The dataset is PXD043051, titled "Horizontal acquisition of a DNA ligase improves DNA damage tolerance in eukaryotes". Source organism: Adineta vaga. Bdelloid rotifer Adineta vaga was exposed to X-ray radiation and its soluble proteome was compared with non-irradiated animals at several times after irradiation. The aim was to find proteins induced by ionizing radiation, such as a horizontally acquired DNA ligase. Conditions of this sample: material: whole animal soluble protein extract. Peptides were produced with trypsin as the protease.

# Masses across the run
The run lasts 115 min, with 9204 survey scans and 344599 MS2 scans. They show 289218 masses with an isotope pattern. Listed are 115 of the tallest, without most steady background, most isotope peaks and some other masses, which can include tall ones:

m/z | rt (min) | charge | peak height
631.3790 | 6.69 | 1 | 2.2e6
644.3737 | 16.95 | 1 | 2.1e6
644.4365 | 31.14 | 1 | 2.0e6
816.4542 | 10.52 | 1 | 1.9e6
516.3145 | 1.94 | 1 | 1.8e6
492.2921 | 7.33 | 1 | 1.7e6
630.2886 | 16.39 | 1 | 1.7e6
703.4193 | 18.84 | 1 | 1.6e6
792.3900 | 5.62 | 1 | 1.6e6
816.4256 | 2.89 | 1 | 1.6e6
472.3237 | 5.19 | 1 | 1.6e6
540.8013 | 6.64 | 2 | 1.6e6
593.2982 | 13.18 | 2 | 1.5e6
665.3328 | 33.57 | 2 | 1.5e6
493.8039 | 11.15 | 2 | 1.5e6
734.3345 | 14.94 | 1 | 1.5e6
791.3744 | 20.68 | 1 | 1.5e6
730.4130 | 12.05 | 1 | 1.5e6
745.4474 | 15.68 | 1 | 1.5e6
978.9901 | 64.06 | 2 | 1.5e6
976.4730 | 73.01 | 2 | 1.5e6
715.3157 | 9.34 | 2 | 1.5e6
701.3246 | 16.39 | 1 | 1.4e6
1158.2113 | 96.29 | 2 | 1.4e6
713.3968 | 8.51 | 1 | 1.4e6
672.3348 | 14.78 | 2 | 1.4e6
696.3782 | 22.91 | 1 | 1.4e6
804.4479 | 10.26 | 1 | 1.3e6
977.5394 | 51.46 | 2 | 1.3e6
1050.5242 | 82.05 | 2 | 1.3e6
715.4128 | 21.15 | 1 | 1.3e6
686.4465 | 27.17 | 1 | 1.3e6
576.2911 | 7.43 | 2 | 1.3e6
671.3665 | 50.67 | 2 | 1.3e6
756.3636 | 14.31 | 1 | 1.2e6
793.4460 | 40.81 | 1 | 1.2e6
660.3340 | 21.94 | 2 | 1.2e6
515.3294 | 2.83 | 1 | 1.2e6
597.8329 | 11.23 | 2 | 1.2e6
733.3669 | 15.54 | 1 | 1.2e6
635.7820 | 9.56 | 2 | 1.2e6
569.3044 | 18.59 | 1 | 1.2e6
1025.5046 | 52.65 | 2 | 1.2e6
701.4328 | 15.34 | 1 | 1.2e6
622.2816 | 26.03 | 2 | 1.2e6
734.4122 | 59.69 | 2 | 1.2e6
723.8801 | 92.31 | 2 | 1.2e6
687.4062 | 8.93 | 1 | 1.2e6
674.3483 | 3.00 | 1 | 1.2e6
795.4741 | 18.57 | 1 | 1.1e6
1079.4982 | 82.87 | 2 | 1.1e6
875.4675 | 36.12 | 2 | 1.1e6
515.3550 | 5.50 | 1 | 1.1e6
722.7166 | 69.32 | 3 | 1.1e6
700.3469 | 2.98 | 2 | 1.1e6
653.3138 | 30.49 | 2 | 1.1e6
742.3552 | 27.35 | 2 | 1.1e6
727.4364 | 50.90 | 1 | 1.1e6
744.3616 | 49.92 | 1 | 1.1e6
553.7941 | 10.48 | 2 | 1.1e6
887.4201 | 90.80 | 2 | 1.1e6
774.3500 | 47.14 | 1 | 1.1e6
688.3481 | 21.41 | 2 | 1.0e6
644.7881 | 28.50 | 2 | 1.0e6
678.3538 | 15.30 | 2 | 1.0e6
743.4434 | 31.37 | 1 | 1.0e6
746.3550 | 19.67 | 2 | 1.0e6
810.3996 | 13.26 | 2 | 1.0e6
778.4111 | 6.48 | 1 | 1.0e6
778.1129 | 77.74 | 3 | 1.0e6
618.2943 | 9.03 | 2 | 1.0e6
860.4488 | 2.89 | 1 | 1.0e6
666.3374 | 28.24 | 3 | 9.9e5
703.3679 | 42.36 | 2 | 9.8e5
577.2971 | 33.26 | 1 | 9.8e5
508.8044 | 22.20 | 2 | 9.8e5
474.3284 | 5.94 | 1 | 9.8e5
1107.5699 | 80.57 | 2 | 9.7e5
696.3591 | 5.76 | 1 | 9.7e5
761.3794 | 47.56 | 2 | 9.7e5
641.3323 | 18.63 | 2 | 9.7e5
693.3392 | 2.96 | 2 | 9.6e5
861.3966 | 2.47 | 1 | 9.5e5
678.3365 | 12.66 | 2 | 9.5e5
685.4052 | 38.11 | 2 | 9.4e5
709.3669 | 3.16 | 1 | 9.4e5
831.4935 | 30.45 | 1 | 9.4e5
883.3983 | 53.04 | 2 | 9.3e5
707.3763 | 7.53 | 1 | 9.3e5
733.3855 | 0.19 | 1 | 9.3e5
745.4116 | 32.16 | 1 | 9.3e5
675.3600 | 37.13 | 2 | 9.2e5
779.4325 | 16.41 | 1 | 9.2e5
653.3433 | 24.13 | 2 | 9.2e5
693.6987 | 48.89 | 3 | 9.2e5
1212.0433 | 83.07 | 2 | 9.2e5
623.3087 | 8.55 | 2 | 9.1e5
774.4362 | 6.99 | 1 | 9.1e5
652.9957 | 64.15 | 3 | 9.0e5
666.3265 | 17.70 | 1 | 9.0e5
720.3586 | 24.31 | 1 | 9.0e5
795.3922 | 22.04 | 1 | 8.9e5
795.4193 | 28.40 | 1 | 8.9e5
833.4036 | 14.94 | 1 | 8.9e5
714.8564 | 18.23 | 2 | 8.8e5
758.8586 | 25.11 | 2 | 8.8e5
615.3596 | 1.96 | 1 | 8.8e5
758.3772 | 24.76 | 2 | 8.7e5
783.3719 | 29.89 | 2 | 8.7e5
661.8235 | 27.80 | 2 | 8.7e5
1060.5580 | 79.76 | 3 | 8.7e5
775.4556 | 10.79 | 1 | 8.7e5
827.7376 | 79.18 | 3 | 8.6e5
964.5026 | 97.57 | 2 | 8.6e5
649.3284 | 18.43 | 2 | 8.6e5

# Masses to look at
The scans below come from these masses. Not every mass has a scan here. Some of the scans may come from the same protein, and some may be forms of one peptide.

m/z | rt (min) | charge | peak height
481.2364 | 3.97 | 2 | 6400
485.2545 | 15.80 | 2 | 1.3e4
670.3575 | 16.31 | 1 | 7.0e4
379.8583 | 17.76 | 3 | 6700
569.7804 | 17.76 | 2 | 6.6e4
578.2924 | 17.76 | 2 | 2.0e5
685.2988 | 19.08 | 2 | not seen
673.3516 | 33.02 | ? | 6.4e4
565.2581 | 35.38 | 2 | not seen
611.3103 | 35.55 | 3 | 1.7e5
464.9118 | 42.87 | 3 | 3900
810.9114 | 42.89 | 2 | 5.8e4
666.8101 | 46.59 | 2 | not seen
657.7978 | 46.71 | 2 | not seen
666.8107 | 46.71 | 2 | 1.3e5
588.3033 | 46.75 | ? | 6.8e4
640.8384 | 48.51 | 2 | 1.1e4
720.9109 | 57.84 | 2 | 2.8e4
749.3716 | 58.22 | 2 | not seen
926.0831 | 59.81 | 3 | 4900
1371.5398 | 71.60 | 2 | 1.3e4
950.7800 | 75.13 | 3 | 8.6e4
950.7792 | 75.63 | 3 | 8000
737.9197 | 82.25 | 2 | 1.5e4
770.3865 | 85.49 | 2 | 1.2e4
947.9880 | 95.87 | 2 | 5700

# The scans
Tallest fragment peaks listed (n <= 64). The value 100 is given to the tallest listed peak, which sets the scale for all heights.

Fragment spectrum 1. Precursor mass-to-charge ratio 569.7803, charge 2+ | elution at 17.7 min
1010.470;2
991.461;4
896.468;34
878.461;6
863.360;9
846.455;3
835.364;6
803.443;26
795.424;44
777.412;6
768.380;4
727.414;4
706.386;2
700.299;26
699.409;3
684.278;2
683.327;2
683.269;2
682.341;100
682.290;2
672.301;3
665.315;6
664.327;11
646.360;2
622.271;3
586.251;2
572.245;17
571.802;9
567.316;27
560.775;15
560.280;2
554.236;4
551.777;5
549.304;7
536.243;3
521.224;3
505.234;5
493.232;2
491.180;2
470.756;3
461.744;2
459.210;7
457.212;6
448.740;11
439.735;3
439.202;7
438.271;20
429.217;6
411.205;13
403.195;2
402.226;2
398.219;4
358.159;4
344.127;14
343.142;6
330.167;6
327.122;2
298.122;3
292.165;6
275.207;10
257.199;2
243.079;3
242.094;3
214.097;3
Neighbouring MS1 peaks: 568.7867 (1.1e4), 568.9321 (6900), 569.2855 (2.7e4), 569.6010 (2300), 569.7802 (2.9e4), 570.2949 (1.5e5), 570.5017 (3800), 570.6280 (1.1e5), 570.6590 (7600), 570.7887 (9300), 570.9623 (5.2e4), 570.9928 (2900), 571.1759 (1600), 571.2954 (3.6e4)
Peptide: [Gln->pyro-Glu]-QMTLDEYKK
How sure: confident, 99%
Lower-ranked matches: none in contention
Protein: Hyaluronan/mRNA-binding protein domain-containing protein (BJG266_LOCUS15064, A0A814T6I4, Adineta steineri)
Explained peaks: {"y2": 275.207, "y3": 438.271, "y4": 567.316, "y5": 682.341, "y6": 795.424, "y6^2": 398.219, "y7": 896.468, "y7^2": 448.740, "b2": 243.079, "b3": 344.127, "b4": 457.212, "b5": 572.245, "y2-18": 257.199, "y4-18": 549.304, "y5-18": 664.327, "y5-17": 665.315, "y6-18": 777.412, "y7-18": 878.461, "y7-18^2": 439.735, "b4-18": 439.202, "b5-18": 554.236, "b6-18": 683.269, "a4": 429.217, "precursor-18^2": 560.775, "internal YK": 292.165, "internal TLD": 330.167, "internal LDE": 358.159, "internal TLDE": 459.210, "internal LDEY": 521.224}

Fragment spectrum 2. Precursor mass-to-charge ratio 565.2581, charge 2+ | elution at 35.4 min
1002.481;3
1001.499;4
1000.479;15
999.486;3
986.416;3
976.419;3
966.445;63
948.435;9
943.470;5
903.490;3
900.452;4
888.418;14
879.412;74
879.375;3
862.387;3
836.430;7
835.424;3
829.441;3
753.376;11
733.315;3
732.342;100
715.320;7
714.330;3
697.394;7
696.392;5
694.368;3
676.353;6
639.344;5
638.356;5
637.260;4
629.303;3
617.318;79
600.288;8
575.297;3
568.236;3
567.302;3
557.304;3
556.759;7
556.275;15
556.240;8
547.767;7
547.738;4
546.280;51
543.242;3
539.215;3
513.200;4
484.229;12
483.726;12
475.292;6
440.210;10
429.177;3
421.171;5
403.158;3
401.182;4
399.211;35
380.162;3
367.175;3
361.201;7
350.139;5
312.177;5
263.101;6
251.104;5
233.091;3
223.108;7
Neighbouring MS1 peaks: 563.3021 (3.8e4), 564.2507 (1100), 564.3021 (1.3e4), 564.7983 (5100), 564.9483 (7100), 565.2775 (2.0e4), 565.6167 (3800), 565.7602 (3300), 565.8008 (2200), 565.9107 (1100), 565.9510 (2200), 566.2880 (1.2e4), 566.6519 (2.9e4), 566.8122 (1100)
Peptide: YSFDAFSHR
How sure: confident, 99%
Lower-ranked matches: none in contention
Protein: Aldehyde dehydrogenase (EDS130_LOCUS8590, A0A815GIQ2, Adineta ricciae)
Explained peaks: {"y2": 312.177, "y3": 399.211, "y4": 546.280, "y5": 617.318, "y6": 732.342, "y7": 879.412, "y7^2": 440.210, "y8": 966.445, "y8^2": 483.726, "b2": 251.104, "b4": 513.200, "y5-17": 600.288, "y6-18": 714.330, "y6-17": 715.320, "y7-17": 862.387, "y8-18": 948.435, "b2-18": 233.091, "b3-18": 380.162, "a2": 223.108, "internal FD": 263.101, "internal SFDA": 421.171, "y8^2 iso1": 484.229}

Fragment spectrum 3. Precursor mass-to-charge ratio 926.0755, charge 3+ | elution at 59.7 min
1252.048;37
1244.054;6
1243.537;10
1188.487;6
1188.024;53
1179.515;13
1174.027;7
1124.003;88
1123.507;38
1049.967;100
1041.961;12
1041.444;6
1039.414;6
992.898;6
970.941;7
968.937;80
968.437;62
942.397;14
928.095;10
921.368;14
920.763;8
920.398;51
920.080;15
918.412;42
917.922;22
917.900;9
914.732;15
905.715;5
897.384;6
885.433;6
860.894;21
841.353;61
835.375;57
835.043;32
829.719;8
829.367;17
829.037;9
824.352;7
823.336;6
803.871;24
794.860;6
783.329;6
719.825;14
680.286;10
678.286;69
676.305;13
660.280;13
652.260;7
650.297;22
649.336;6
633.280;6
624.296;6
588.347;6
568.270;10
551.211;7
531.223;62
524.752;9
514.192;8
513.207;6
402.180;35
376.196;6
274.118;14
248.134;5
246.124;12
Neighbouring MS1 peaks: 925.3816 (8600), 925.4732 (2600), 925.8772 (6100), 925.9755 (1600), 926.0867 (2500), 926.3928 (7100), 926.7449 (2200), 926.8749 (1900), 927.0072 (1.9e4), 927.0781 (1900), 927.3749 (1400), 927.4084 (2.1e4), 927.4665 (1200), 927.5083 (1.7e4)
Peptide: AW[Oxidation]QEFYTTNPANSDSYC[Carbamidomethyl]HIVNSR
How sure: likely, 75%
Lower-ranked matches: something unlisted (unlikely, 25%)
Protein: Aldehyde dehydrogenase (EDS130_LOCUS8590, A0A815GIQ2, Adineta ricciae), if the peptide is right
Explained peaks: {"y3": 376.196, "y5": 588.347, "y7": 885.433, "y8^2": 524.752, "y9^2": 568.270, "y16^2": 917.900, "y17^2": 968.437, "y18^2": 1049.967, "y19^2": 1123.507, "y20^2": 1188.024, "y21^2": 1252.048, "b2": 274.118, "b3": 402.180, "b4": 531.223, "b5": 678.286, "b6": 841.353, "b7": 942.397, "y18-17^2": 1041.444, "y20-17^2": 1179.515, "y21-17^2": 1243.537, "b4-18": 513.207, "b4-17": 514.192, "b5-18": 660.280, "b6-18": 823.336, "a2": 246.124, "a5": 650.297, "precursor-18^3": 920.080, "precursor-17^3": 920.398, "y17^2 iso1": 968.937, "y19^2 iso1": 1124.003}

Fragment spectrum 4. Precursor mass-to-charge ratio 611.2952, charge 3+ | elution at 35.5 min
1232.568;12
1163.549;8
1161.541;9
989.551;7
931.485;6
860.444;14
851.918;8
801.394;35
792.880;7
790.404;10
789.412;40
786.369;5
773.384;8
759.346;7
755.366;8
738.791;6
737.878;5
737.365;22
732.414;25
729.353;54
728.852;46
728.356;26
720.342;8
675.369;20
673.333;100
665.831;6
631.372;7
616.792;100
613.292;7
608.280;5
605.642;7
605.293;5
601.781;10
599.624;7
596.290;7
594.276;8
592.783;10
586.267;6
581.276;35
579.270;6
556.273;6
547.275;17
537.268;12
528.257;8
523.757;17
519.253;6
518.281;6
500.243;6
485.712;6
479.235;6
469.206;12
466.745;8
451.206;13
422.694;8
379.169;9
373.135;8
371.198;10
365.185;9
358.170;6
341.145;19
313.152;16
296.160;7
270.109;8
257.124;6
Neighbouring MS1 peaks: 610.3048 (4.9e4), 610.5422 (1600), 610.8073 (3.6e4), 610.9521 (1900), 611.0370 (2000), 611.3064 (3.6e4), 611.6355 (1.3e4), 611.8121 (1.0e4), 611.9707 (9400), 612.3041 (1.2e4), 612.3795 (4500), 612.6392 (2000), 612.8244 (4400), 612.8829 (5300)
Peptide: no peptide assigned

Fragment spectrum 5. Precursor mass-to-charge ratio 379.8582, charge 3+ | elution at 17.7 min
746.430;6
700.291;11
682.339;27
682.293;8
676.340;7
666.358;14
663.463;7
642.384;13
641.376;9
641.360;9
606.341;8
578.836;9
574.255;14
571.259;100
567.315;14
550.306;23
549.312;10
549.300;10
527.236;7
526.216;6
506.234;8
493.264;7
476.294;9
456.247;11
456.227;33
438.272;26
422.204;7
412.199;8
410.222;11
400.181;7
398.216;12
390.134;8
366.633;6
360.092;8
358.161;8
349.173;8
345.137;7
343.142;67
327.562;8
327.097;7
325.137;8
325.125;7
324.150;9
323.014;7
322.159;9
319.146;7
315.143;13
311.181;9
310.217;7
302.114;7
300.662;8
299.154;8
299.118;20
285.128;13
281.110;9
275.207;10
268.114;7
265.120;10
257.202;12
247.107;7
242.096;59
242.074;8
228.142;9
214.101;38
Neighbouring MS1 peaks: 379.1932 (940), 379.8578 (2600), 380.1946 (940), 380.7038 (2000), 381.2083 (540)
Relative to scan 1, this peptide measures about 0.99 Da lighter. Shared peaks include that scan's y2, y3, y4, y5 and y6^2. Moved by the same mass: that scan's b3 to 343.142, b4 to 456.227, b5 to 571.259.
Peptide: QMT[Dehydrated]LDEYKK
How sure: probable, 85%
Lower-ranked matches: something unlisted (unlikely, 15%)
Protein: Hyaluronan/mRNA-binding protein domain-containing protein (BJG266_LOCUS15064, A0A814T6I4, Adineta steineri)
Explained peaks: {"y2": 275.207, "y3": 438.272, "y4": 567.315, "y5": 682.339, "y6^2": 398.216, "b3": 343.142, "b4": 456.227, "b5": 571.259, "b6": 700.291, "y4-18": 549.300, "b2-18": 242.096, "b3-18": 325.137, "b6-18": 682.293, "a3": 315.143, "internal LDE": 358.161}

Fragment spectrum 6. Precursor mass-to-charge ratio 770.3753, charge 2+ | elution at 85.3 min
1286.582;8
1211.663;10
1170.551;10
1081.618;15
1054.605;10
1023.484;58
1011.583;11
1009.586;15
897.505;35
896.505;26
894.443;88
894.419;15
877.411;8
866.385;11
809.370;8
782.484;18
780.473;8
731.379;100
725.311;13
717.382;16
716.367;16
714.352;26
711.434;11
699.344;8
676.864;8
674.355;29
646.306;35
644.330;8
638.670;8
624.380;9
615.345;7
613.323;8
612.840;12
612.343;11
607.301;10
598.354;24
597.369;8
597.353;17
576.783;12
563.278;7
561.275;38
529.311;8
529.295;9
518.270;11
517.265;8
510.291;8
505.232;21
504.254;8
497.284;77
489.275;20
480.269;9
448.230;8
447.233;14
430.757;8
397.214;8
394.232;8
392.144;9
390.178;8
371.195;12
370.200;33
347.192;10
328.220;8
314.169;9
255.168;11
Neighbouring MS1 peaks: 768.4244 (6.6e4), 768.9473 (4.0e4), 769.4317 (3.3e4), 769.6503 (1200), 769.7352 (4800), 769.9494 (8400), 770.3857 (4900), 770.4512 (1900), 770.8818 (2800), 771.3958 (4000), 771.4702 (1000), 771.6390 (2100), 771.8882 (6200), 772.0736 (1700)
Peptide: [Acetyl]-VLDFEYGINTGNR
How sure: confident, 99%
Lower-ranked matches: none in contention
Protein: Hyaluronan/mRNA-binding protein domain-containing protein (BJG266_LOCUS15064, A0A814T6I4, Adineta steineri)
Explained peaks: {"y4": 447.233, "y5": 561.275, "y6": 674.355, "y7": 731.379, "y8": 894.443, "y9": 1023.484, "y10": 1170.551, "b2": 255.168, "b3": 370.200, "b4": 517.265, "b5": 646.306, "b6": 809.370, "b7": 866.385, "y7-17": 714.352, "y8-17": 877.411, "y10-18^2": 576.783, "internal DFE": 392.144, "internal LDFE": 505.232}

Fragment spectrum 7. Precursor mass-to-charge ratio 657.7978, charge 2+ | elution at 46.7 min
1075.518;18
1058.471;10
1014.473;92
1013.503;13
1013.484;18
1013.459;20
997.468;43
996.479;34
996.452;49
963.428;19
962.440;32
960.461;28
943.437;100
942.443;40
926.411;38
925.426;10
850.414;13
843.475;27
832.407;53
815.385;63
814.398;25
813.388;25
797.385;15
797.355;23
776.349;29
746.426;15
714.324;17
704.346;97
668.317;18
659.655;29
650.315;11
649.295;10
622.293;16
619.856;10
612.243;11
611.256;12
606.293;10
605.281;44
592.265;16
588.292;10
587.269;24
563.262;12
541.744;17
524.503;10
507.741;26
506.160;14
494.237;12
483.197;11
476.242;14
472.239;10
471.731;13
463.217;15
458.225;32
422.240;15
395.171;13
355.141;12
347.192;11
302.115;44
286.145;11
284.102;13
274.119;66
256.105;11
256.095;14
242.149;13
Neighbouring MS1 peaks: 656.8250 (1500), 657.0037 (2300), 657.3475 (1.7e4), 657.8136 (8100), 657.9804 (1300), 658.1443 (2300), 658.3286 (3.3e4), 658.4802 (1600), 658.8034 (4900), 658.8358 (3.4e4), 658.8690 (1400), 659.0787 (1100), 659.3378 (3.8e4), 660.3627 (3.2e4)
Peptide: D[Dehydrated]WAQQVEEAEK
How sure: likely, 65%
Lower-ranked matches: something unlisted (unlikely, 35%)
Protein: Hyaluronan/mRNA-binding protein domain-containing protein (BJG266_LOCUS15064, A0A814T6I4, Adineta steineri), if the peptide is right
Explained peaks: {"y3": 347.192, "y4": 476.242, "y5": 605.281, "y6": 704.346, "y7": 832.407, "y8": 960.461, "b2": 284.102, "b3": 355.141, "b4": 483.197, "b5": 611.256, "y4-18": 458.225, "y5-18": 587.269, "y7-18": 814.398, "y7-17": 815.385, "y8-18": 942.443, "y8-17": 943.437, "y8-18^2": 471.731, "y9-18": 1013.484, "y9-17": 1014.473, "y9-17^2": 507.741, "a2": 256.105, "precursor-17^2": 649.295}

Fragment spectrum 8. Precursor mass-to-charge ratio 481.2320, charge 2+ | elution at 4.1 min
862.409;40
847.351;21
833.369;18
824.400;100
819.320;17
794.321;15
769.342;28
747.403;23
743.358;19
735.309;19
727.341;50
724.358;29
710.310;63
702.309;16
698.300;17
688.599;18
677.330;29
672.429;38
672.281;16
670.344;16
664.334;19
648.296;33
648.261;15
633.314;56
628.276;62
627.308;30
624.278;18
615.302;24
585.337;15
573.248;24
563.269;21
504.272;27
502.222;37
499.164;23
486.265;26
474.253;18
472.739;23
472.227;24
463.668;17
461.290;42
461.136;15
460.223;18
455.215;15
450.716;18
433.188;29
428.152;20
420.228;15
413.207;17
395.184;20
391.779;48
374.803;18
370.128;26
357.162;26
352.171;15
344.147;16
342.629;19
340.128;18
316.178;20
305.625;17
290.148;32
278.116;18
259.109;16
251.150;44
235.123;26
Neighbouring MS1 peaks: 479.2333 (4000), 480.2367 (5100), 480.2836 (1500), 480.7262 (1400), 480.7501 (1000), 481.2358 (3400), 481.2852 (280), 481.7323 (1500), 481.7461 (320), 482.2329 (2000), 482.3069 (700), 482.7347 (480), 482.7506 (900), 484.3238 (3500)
Peptide: HPVC[Carbamidomethyl]FSSK
How sure: possible, 50%
Lower-ranked matches: something unlisted (possible, 50%)
Protein: Translocation protein SEC62 (EDS130_LOCUS11520, A0A814C4W0, Adineta ricciae), if the peptide is right
Explained peaks: {"y5": 628.276, "y6": 727.341, "y7": 824.400, "b2": 235.123, "b3-18": 316.178, "b6-18": 710.310, "precursor-18^2": 472.227, "internal PVC[Carbamidomethyl]": 357.162}

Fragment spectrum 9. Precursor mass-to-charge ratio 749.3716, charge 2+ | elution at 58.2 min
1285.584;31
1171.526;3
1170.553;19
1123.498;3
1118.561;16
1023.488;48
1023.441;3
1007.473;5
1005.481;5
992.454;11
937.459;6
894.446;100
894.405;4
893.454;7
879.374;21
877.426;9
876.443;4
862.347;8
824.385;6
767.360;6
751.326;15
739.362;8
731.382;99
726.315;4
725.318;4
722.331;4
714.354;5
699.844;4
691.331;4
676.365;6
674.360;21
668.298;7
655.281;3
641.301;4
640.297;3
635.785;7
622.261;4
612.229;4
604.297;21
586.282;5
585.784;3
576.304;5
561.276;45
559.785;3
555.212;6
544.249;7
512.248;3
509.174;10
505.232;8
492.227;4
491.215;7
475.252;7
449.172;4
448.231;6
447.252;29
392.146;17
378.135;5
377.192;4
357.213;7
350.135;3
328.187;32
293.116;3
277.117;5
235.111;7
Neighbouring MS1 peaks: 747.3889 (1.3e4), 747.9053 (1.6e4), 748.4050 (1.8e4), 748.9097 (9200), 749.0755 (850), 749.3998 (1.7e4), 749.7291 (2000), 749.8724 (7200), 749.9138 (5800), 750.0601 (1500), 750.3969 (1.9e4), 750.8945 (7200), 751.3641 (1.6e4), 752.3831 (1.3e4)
Against scan 6, the neutral mass is about 42.01 Da lighter. Recurring here: that scan's y5, y6, y7, y8, y9 and y10. Shifted by that mass: that scan's b3 to 328.187, b4 to 475.252, b5 to 604.297, b6 to 767.360, b7 to 824.385.
Peptide: VLDFEYGINTGNR
How sure: confident, 99%
Lower-ranked matches: none in contention
Protein: Hyaluronan/mRNA-binding protein domain-containing protein (BJG266_LOCUS15064, A0A814T6I4, Adineta steineri)
Explained peaks: {"y5": 561.276, "y6": 674.360, "y7": 731.382, "y8": 894.446, "y9": 1023.488, "y9^2": 512.248, "y10": 1170.553, "y10^2": 585.784, "y11": 1285.584, "y12^2": 699.844, "b3": 328.187, "b4": 475.252, "b5": 604.297, "b6": 767.360, "b7": 824.385, "y5-17": 544.249, "y7-17": 714.354, "y8-17": 877.426, "y9-18": 1005.481, "y12-17^2": 691.331, "a5": 576.304, "internal FE": 277.117, "internal EY": 293.116, "internal EYG": 350.135, "internal DFE": 392.146, "internal LDFE": 505.232, "internal DFEY": 555.212}

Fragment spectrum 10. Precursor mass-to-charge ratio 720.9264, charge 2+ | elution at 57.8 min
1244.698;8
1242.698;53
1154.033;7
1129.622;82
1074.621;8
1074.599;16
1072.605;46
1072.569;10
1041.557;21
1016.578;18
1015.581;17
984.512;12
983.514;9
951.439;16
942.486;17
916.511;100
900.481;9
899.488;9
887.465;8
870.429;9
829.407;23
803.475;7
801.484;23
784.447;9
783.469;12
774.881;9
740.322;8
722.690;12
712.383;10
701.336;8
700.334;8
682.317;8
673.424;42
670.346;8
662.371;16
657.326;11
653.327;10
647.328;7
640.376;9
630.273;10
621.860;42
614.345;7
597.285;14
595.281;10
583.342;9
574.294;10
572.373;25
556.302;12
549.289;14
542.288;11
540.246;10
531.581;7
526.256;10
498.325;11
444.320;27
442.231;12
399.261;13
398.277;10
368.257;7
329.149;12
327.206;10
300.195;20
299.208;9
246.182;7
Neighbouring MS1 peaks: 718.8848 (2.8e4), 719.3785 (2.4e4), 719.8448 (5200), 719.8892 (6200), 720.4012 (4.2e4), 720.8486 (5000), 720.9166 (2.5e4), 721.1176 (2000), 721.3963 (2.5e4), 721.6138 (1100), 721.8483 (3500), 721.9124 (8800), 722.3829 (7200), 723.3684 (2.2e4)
Peptide: VVLGGVDQTQALLK
How sure: confident, 99%
Lower-ranked matches: none in contention
Protein: Aldehyde dehydrogenase (EDS130_LOCUS8590, A0A815GIQ2, Adineta ricciae)
Explained peaks: {"y4": 444.320, "y5": 572.373, "y6": 673.424, "y7": 801.484, "y8": 916.511, "y9": 1015.581, "y10": 1072.605, "y11": 1129.622, "y12": 1242.698, "y12^2": 621.860, "b7": 640.376, "y7-18": 783.469, "y7-17": 784.447, "y8-17": 899.488, "y11-18^2": 556.302, "y9 iso1": 1016.578}

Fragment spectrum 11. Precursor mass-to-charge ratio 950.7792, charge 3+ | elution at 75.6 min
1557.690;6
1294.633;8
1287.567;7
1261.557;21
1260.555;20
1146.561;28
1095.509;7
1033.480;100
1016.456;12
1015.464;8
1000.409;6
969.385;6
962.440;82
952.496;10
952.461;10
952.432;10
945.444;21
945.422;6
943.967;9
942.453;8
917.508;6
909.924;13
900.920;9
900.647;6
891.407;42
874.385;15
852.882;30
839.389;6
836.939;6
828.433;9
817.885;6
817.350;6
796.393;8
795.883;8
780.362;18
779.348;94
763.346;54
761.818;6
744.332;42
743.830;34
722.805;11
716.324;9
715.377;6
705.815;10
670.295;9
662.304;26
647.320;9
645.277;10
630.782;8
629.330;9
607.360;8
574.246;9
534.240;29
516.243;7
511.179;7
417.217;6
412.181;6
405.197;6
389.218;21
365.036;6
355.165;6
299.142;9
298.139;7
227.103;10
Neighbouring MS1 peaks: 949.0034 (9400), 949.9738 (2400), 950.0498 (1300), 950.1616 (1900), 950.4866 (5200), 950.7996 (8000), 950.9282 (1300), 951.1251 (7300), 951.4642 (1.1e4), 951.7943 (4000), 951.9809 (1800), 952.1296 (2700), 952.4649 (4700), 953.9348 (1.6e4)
Peptide: no reliable match

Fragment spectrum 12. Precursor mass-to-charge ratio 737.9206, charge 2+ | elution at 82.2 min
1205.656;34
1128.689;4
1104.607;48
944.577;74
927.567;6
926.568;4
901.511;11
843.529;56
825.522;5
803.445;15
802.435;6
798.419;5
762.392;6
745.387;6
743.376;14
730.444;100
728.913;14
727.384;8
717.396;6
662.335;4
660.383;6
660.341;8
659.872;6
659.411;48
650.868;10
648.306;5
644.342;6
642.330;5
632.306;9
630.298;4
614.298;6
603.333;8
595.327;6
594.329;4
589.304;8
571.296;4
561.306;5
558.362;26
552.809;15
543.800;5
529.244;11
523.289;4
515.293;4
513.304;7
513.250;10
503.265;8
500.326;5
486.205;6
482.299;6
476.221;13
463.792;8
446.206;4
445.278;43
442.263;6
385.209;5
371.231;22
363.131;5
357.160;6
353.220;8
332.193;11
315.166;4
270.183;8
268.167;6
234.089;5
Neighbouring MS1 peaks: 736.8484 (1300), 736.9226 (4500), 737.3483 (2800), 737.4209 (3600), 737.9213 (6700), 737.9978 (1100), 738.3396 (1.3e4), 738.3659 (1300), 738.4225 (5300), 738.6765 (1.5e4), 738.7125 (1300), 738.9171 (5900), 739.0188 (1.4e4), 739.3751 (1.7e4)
Peptide: GVLTC[Carbamidomethyl]TLATILNAK
How sure: probable, 95%
Lower-ranked matches: none in contention
Protein: Replication protein A C-terminal domain-containing protein (BJG266_LOCUS30762, A0A815BNR3, Adineta steineri)
Explained peaks: {"y3": 332.193, "y4": 445.278, "y5": 558.362, "y6": 659.411, "y7": 730.444, "y8": 843.529, "y9": 944.577, "y10": 1104.607, "y10^2": 552.809, "y11": 1205.656, "y11^2": 603.333, "y12^2": 659.872, "b3": 270.183, "b4": 371.231, "b6": 632.306, "b7": 745.387, "y3-17": 315.166, "y8-18": 825.522, "y9-18": 926.568, "y9-18^2": 463.792, "y10-18^2": 543.800, "y11-18^2": 594.329, "y12-18^2": 650.868, "b4-18": 353.220, "b5-18": 513.250, "b6-18": 614.298, "b7-18": 727.384, "b8-18": 798.419, "a7": 717.396, "precursor-18^2": 728.913, "internal TC[Carbamidomethyl]T": 363.131, "internal TILN": 442.263, "internal C[Carbamidomethyl]TLA": 446.206}

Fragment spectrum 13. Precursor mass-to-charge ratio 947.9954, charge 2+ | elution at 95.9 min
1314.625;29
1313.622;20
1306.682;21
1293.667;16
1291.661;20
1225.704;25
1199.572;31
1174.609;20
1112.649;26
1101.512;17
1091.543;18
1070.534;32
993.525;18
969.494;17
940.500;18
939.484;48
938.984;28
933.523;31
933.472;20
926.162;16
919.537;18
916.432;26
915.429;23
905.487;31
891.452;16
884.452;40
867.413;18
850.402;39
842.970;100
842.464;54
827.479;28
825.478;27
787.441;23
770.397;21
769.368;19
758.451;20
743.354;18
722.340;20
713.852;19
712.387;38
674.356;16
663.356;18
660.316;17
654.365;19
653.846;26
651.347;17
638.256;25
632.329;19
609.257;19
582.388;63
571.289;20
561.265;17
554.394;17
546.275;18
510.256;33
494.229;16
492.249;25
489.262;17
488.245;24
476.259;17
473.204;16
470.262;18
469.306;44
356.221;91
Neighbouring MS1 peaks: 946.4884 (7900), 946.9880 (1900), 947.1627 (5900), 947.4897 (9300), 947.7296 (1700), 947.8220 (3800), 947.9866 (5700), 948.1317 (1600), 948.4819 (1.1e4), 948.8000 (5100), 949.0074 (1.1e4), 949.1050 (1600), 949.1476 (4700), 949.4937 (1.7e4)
Peptide: LIEILNEWNLFAYEK
How sure: probable, 90%
Lower-ranked matches: none in contention
Protein: Rab-GAP TBC domain-containing protein (EDS130_LOCUS942, A0A813N1C8, Adineta ricciae)
Explained peaks: {"y4": 510.256, "y6": 770.397, "y7": 884.452, "y8": 1070.534, "y9": 1199.572, "y10": 1313.622, "y11^2": 713.852, "y14^2": 891.452, "b3": 356.221, "b4": 469.306, "b5": 582.388, "b7": 825.478, "y4-18": 492.249, "y7-17": 867.413, "b8-18": 993.525, "a5": 554.394, "precursor-18^2": 938.984, "precursor-17^2": 939.484, "internal EILN": 470.262, "y10 iso1": 1314.625}

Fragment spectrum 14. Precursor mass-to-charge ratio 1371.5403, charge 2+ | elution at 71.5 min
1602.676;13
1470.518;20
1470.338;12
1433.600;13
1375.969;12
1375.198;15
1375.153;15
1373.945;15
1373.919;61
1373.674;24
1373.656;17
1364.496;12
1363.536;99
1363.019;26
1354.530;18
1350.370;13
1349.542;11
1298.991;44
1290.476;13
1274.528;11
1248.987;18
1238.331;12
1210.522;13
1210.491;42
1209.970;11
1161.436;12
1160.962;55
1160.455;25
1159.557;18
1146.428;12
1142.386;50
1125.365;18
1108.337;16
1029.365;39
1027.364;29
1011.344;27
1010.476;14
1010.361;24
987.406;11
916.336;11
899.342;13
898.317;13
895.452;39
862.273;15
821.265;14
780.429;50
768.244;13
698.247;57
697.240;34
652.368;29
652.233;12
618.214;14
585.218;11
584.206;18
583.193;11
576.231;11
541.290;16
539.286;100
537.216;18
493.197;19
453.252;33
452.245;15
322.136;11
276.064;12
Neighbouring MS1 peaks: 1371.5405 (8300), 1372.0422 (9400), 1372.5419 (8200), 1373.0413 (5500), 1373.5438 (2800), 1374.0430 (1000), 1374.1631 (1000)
Peptide: unassigned

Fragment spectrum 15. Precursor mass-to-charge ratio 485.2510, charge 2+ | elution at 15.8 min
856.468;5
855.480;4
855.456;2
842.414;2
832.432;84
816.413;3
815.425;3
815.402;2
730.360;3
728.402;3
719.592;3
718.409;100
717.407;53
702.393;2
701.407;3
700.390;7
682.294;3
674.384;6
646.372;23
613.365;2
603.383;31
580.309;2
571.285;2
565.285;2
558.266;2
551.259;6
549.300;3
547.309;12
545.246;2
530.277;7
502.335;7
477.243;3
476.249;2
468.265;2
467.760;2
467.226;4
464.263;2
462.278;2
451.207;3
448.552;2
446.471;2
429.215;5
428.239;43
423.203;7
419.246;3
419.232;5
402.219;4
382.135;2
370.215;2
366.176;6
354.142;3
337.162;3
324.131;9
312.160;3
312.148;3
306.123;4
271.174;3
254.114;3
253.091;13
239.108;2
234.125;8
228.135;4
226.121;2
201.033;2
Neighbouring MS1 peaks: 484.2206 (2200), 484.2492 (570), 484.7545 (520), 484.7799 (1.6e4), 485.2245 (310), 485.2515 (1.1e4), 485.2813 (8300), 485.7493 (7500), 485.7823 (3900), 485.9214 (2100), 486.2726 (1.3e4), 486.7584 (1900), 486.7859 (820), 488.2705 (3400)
Peptide: HDAVQMLR
How sure: confident, 99%
Lower-ranked matches: none in contention
Protein: Translocation protein SEC62 (EDS130_LOCUS11520, A0A814C4W0, Adineta ricciae)
Explained peaks: {"y3": 419.246, "y4": 547.309, "y5": 646.372, "y6": 717.407, "y7": 832.432, "b2": 253.091, "b3": 324.131, "b4": 423.203, "b5": 551.259, "b6": 682.294, "y2-17": 271.174, "y3-17": 402.219, "y4-17": 530.277, "y6-17": 700.390, "y7-17": 815.402, "b3-18": 306.123, "precursor-18^2": 476.249, "internal VQ": 228.135}

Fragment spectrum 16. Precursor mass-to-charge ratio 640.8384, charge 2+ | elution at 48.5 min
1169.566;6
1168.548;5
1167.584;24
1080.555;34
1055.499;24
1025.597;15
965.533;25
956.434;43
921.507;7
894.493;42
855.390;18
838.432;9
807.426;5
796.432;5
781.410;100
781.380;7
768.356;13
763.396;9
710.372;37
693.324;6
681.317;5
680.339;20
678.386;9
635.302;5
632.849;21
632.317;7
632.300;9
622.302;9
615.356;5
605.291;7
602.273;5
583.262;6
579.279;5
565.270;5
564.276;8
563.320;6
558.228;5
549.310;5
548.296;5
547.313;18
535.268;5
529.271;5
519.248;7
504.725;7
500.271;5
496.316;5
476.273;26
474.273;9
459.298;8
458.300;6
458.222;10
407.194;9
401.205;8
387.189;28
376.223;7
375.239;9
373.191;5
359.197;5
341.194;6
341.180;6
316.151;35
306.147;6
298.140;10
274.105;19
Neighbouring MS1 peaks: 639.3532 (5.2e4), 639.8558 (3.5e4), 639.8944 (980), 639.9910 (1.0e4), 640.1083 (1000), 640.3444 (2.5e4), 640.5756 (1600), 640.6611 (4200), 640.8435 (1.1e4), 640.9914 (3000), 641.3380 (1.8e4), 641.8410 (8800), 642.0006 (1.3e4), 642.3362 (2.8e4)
Peptide: ISDALAYATLDK
How sure: confident, 99%
Lower-ranked matches: none in contention
Protein: Aldehyde dehydrogenase (EDS130_LOCUS8590, A0A815GIQ2, Adineta ricciae)
Explained peaks: {"y4": 476.273, "y5": 547.313, "y6": 710.372, "y7": 781.410, "y8": 894.493, "y9": 965.533, "y10": 1080.555, "y11": 1167.584, "b3": 316.151, "b4": 387.189, "b5": 500.271, "y7-18": 763.396, "b3-18": 298.140, "internal SDA": 274.105, "internal AYA": 306.147, "internal ATLD": 401.205, "internal AYAT": 407.194}

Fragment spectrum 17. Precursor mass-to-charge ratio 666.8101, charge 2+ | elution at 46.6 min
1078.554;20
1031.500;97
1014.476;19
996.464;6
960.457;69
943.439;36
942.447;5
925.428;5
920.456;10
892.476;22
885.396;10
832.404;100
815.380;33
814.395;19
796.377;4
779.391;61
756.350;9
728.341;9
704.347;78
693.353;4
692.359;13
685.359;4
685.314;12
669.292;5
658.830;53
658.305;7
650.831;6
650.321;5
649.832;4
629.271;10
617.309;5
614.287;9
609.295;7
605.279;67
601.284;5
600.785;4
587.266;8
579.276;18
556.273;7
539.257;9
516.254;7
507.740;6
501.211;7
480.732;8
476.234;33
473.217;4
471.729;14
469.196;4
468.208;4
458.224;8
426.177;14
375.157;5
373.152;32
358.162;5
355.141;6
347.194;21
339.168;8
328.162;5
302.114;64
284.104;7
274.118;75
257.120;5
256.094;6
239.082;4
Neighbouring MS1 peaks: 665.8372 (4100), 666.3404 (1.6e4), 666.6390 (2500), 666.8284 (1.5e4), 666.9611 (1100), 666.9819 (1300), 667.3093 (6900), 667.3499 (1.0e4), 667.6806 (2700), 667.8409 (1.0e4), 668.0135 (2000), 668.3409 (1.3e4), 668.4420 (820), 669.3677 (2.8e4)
Peptide: DWAQQVEEAEK
How sure: confident, 99%
Lower-ranked matches: none in contention
Protein: Hyaluronan/mRNA-binding protein domain-containing protein (BJG266_LOCUS15064, A0A814T6I4, Adineta steineri)
Explained peaks: {"y3": 347.194, "y4": 476.234, "y5": 605.279, "y6": 704.347, "y7": 832.404, "y8": 960.457, "y8^2": 480.732, "y9": 1031.500, "y9^2": 516.254, "y10^2": 609.295, "b2": 302.114, "b3": 373.152, "b4": 501.211, "b5": 629.271, "b6": 728.341, "y4-18": 458.224, "y5-18": 587.266, "y7-18": 814.395, "y7-17": 815.380, "y8-18": 942.447, "y8-17": 943.439, "y8-18^2": 471.729, "y9-17": 1014.476, "y9-17^2": 507.740, "y10-17^2": 600.785, "b2-18": 284.104, "b3-18": 355.141, "a2": 274.118, "a4": 473.217, "internal AQQ": 328.162, "internal VEE": 358.162, "y10-17^2 iso1": 601.284}

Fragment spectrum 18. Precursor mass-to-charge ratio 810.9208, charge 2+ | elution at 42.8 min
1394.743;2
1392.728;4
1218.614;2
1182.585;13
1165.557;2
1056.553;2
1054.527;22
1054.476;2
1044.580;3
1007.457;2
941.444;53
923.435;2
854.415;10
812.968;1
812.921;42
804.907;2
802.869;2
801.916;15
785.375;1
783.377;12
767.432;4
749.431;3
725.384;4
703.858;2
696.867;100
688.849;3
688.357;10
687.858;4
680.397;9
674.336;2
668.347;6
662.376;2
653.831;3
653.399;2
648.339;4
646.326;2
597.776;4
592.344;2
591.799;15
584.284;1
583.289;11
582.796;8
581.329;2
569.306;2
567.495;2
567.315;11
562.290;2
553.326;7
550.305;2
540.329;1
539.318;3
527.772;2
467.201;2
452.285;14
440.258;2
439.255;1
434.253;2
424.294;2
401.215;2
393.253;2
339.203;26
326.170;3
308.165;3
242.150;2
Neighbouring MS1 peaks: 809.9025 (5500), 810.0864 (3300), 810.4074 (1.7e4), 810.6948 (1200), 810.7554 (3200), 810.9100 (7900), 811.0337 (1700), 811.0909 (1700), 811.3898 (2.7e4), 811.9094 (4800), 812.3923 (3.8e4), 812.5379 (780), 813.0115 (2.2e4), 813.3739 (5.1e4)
Peptide: EVPIQISADDQHLR
How sure: confident, 99%
Lower-ranked matches: none in contention
Protein: Uncharacterized protein (OKA104_LOCUS35693, A0A814IG52, Adineta steineri)
Explained peaks: {"y4": 553.326, "y5": 668.347, "y6": 783.377, "y7": 854.415, "y8": 941.444, "y9": 1054.527, "y9^2": 527.772, "y10": 1182.585, "y10^2": 591.799, "y11^2": 648.339, "y12": 1392.728, "y12^2": 696.867, "b3": 326.170, "b4": 439.255, "b5": 567.315, "b6": 680.397, "b7": 767.432, "y8-18": 923.435, "y10-17": 1165.557, "y10-18^2": 582.796, "y10-17^2": 583.289, "y12-18^2": 687.858, "y12-17^2": 688.357, "b3-18": 308.165, "b7-18": 749.431, "a5": 539.318, "precursor-18^2": 801.916, "internal IQ": 242.150, "internal PIQ": 339.203, "internal PIQI": 452.285}

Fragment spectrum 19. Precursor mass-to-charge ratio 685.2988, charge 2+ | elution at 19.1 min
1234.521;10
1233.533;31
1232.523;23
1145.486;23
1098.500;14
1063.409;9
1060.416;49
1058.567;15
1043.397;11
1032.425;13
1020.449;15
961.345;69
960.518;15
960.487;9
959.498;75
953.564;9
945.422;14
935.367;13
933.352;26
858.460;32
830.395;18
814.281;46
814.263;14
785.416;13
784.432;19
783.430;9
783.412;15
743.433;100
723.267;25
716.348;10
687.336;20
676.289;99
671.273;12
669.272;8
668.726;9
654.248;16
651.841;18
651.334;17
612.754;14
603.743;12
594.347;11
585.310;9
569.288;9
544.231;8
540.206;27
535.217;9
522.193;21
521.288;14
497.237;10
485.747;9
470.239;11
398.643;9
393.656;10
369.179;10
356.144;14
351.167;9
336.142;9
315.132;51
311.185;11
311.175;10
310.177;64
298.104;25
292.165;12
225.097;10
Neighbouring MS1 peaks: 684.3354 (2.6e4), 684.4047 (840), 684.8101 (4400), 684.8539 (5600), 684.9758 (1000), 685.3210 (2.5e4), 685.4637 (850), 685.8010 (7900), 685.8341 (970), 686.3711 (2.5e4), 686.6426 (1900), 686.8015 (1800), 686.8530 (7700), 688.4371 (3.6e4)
Peptide: HSEADNC[Carbamidomethyl]FVYK
How sure: confident, 99%
Lower-ranked matches: none in contention
Protein: Replication protein A C-terminal domain-containing protein (BJG266_LOCUS30762, A0A815BNR3, Adineta steineri)
Explained peaks: {"y2": 310.177, "y5": 716.348, "y6": 830.395, "y7": 945.422, "y9": 1145.486, "y10": 1232.523, "b2": 225.097, "b5": 540.206, "b6": 654.248, "b7": 814.281, "b8": 961.345, "b9": 1060.416, "y2-18": 292.165, "b5-18": 522.193, "b7-18^2": 398.643, "b9-17": 1043.397, "a8": 933.352, "a9": 1032.425, "precursor-18^2": 676.289, "y10 iso1": 1233.533}

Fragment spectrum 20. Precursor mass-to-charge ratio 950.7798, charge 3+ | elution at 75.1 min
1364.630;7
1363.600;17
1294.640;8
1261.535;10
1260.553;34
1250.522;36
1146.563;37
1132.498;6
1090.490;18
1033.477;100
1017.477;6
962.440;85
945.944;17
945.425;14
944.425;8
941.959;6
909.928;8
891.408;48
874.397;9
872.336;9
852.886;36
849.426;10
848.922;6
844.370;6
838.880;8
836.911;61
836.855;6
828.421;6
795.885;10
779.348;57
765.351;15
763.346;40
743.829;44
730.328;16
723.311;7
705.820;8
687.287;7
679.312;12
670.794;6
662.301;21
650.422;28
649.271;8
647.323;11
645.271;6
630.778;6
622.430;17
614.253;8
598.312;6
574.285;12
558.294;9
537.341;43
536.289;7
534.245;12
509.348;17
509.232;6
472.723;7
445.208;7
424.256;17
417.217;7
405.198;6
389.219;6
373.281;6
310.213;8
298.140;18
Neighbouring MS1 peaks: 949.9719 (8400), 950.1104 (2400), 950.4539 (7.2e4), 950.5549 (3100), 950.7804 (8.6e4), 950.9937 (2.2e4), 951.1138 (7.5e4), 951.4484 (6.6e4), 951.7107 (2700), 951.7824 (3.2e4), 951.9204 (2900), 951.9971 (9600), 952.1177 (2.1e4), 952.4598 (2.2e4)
Peptide: FLQFVDHDEEPEAFIAAQIQ[Deamidated]EEDK via the M+1 peak
How sure: unlikely, 35%
Lower-ranked matches: something unlisted (likely, 65%)
Protein: Hyaluronan/mRNA-binding protein domain-containing protein (BJG266_LOCUS15064, A0A814T6I4, Adineta steineri), if the peptide is right
Explained peaks: {"y5": 649.271, "b3": 389.219, "b4": 536.289, "b10": 1260.553, "b10^2": 630.778, "b11^2": 679.312, "b12^2": 743.829, "b13^2": 779.348, "b14^2": 852.886, "y8-17^2": 472.723, "b11-17^2": 670.794, "b14-17^2": 844.370, "precursor-18^3": 944.425, "internal PEA": 298.140, "internal PEAF": 445.208, "internal PEAFI": 558.294}

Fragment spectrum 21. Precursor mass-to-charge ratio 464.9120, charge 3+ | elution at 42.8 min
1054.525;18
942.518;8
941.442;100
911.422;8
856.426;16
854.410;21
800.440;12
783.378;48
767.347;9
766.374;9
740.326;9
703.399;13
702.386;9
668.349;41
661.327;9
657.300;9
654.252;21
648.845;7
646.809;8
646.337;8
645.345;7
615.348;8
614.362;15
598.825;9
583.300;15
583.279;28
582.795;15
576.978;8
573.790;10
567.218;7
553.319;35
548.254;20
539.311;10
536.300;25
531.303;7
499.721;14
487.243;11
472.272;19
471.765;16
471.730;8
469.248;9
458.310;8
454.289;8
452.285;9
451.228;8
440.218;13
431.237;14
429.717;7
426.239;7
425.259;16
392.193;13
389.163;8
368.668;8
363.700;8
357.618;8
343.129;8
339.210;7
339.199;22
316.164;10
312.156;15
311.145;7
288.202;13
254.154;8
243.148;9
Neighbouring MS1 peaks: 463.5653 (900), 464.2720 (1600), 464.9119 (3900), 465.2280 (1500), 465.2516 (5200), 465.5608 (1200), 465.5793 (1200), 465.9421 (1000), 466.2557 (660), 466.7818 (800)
Relative to scan 18, the neutral mass is about 228.11 Da lighter. Shared peaks include that scan's y4, y5, y6, y7, y8 and y9. Shifted by that mass: that scan's b5 to 339.199 (b3 here), b6 to 452.285 (b4 here), b7 to 539.311 (b5 here).
Peptide: PIQISADDQHLR
How sure: confident, 99%
Lower-ranked matches: none in contention
Protein: Uncharacterized protein (OKA104_LOCUS35693, A0A814IG52, Adineta steineri)
Explained peaks: {"y2": 288.202, "y3": 425.259, "y4": 553.319, "y5": 668.349, "y6": 783.378, "y6^2": 392.193, "y7": 854.410, "y8": 941.442, "y9": 1054.525, "b3": 339.199, "b4": 452.285, "b5": 539.311, "y4-17": 536.300, "y10-18^2": 582.795, "y10-17^2": 583.279, "y10-18^2 iso1": 583.300}

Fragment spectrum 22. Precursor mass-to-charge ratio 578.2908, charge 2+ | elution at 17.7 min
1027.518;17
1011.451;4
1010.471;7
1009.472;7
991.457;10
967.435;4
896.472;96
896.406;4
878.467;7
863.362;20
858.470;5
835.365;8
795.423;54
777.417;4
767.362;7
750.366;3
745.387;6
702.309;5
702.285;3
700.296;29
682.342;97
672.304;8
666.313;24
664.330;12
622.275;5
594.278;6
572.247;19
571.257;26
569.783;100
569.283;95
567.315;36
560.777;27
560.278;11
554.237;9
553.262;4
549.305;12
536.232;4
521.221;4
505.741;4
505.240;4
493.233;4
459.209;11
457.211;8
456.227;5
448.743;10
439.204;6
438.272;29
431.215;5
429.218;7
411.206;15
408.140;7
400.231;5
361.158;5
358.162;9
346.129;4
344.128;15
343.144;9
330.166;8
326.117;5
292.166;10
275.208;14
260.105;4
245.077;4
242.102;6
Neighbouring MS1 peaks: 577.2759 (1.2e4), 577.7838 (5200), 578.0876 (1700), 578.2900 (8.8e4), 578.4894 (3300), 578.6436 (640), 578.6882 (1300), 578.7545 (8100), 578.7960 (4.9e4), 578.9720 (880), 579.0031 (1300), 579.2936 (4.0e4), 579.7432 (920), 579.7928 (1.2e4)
Relative to scan 1, the neutral mass is about 17.02 Da heavier. The peaks in common include that scan's y2, y3, y4, y5, y6, y7 and y7^2. Moved by the same mass: scan 1's b2 to 260.105, b3 to 361.158.
Peptide: QMTLDEYKK
How sure: confident, 99%
Lower-ranked matches: none in contention
Protein: Hyaluronan/mRNA-binding protein domain-containing protein (BJG266_LOCUS15064, A0A814T6I4, Adineta steineri)
Explained peaks: {"y2": 275.208, "y3": 438.272, "y4": 567.315, "y5": 682.342, "y6": 795.423, "y7": 896.472, "y7^2": 448.743, "y8": 1027.518, "b2": 260.105, "b3": 361.158, "b8": 1009.472, "b8^2": 505.240, "y4-18": 549.305, "y5-18": 664.330, "y6-18": 777.417, "y7-18": 878.467, "y8-17": 1010.471, "y8-17^2": 505.741, "b3-18": 343.144, "b3-17": 344.128, "b4-18": 456.227, "b4-17": 457.211, "b5-18": 571.257, "b5-17": 572.247, "b6-18": 700.296, "b7-18": 863.362, "b8-18": 991.457, "precursor-18^2": 569.283, "precursor-17^2": 569.783, "internal DE": 245.077, "internal YK": 292.166, "internal TLD": 330.166, "internal LDE": 358.162, "internal DEY": 408.140, "internal TLDE": 459.209}

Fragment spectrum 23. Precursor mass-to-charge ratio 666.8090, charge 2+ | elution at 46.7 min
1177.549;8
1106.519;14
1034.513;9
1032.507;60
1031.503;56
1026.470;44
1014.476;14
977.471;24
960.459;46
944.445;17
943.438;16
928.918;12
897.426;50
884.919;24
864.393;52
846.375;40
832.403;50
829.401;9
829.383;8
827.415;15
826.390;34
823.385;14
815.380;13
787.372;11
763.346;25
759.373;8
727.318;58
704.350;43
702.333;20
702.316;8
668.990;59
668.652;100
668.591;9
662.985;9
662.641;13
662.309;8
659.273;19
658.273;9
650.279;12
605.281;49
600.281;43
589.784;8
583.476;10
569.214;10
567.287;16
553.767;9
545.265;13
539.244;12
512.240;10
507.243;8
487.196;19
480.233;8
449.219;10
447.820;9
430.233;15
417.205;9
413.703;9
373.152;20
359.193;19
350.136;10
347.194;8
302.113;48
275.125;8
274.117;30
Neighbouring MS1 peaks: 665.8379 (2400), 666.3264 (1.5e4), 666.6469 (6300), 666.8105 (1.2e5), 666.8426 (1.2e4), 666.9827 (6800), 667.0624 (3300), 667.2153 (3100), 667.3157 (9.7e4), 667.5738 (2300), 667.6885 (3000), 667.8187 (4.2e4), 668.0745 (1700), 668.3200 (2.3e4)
The same precursor as scan 17 and at about the same time. Shared peaks include that scan's b2, b3, y3, y5, y6, y7, y8 and y9.
Peptide: DWAQQVEEAEK
How sure: confident, 99%
Lower-ranked matches: none in contention
Protein: Hyaluronan/mRNA-binding protein domain-containing protein (BJG266_LOCUS15064, A0A814T6I4, Adineta steineri)
Explained peaks: {"y3": 347.194, "y5": 605.281, "y6": 704.350, "y7": 832.403, "y8": 960.459, "y9": 1031.503, "b2": 302.113, "b3": 373.152, "y7-17": 815.380, "y8-17": 943.438, "y9-17": 1014.476, "y9-18^2": 507.243, "y10-18^2": 600.281, "a2": 274.117, "y8-17 iso1": 944.445, "y9 iso1": 1032.507}

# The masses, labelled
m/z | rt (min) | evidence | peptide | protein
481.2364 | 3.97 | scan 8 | HPVC[Carbamidomethyl]FSSK (only a guess) | Translocation protein SEC62 (A0A814C4W0), if the peptide is right
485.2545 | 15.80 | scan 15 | HDAVQMLR | Translocation protein SEC62 (A0A814C4W0)
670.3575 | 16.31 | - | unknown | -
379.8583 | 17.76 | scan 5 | QMT[Dehydrated]LDEYKK | Hyaluronan/mRNA-binding protein domain-containing protein (A0A814T6I4)
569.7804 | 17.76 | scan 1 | [Gln->pyro-Glu]-QMTLDEYKK | Hyaluronan/mRNA-binding protein domain-containing protein (A0A814T6I4)
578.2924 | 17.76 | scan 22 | QMTLDEYKK | Hyaluronan/mRNA-binding protein domain-containing protein (A0A814T6I4)
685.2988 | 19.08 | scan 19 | HSEADNC[Carbamidomethyl]FVYK | Replication protein A C-terminal domain-containing protein (A0A815BNR3)
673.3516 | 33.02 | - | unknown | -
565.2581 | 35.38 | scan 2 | YSFDAFSHR | Aldehyde dehydrogenase (A0A815GIQ2)
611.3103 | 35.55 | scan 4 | unknown | -
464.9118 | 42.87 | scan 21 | PIQISADDQHLR | Uncharacterized protein (A0A814IG52)
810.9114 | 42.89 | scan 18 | EVPIQISADDQHLR | Uncharacterized protein (A0A814IG52)
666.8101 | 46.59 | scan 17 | DWAQQVEEAEK | Hyaluronan/mRNA-binding protein domain-containing protein (A0A814T6I4)
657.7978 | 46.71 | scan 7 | D[Dehydrated]WAQQVEEAEK (uncertain) | Hyaluronan/mRNA-binding protein domain-containing protein (A0A814T6I4), if the peptide is right
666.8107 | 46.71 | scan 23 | DWAQQVEEAEK | Hyaluronan/mRNA-binding protein domain-containing protein (A0A814T6I4)
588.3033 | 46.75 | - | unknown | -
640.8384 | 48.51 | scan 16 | ISDALAYATLDK | Aldehyde dehydrogenase (A0A815GIQ2)
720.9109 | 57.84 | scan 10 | VVLGGVDQTQALLK | Aldehyde dehydrogenase (A0A815GIQ2)
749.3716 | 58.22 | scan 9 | VLDFEYGINTGNR | Hyaluronan/mRNA-binding protein domain-containing protein (A0A814T6I4)
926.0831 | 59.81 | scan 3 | AW[Oxidation]QEFYTTNPANSDSYC[Carbamidomethyl]HIVNSR (uncertain) | Aldehyde dehydrogenase (A0A815GIQ2), if the peptide is right
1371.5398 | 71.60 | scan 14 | unknown | -
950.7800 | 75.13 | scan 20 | FLQFVDHDEEPEAFIAAQIQ[Deamidated]EEDK via the M+1 peak (only a guess) | Hyaluronan/mRNA-binding protein domain-containing protein (A0A814T6I4), if the peptide is right
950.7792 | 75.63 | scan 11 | unknown | -
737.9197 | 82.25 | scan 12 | GVLTC[Carbamidomethyl]TLATILNAK | Replication protein A C-terminal domain-containing protein (A0A815BNR3)
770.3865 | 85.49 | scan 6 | [Acetyl]-VLDFEYGINTGNR | Hyaluronan/mRNA-binding protein domain-containing protein (A0A814T6I4)
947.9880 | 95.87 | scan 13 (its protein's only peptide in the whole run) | LIEILNEWNLFAYEK | Rab-GAP TBC domain-containing protein (A0A813N1C8) (rests on one peptide)

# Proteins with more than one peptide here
- Scans 1, 5, 6, 9, 17, 22 and 23: 3 peptides of Hyaluronan/mRNA-binding protein domain-containing protein (BJG266_LOCUS15064, A0A814T6I4, Adineta steineri). These scans cover residues 2-14 and 347-366 of its 547 residues. Scans 7 and 20 may belong here too.
- Scans 2, 10 and 16: 3 peptides of Aldehyde dehydrogenase (EDS130_LOCUS8590, A0A815GIQ2, Adineta ricciae). These scans cover residues 98-109, 176-189 and 428-436 of its 511 residues. Scan 3 may belong here too.
- Scans 12 and 19: 2 peptides of Replication protein A C-terminal domain-containing protein (BJG266_LOCUS30762, A0A815BNR3, Adineta steineri). These scans cover residues 33-57 of its 254 residues.
- Scans 18 and 21: 2 peptides of Uncharacterized protein (OKA104_LOCUS35693, A0A814IG52, Adineta steineri). These scans cover residues 149-162 of its 346 residues.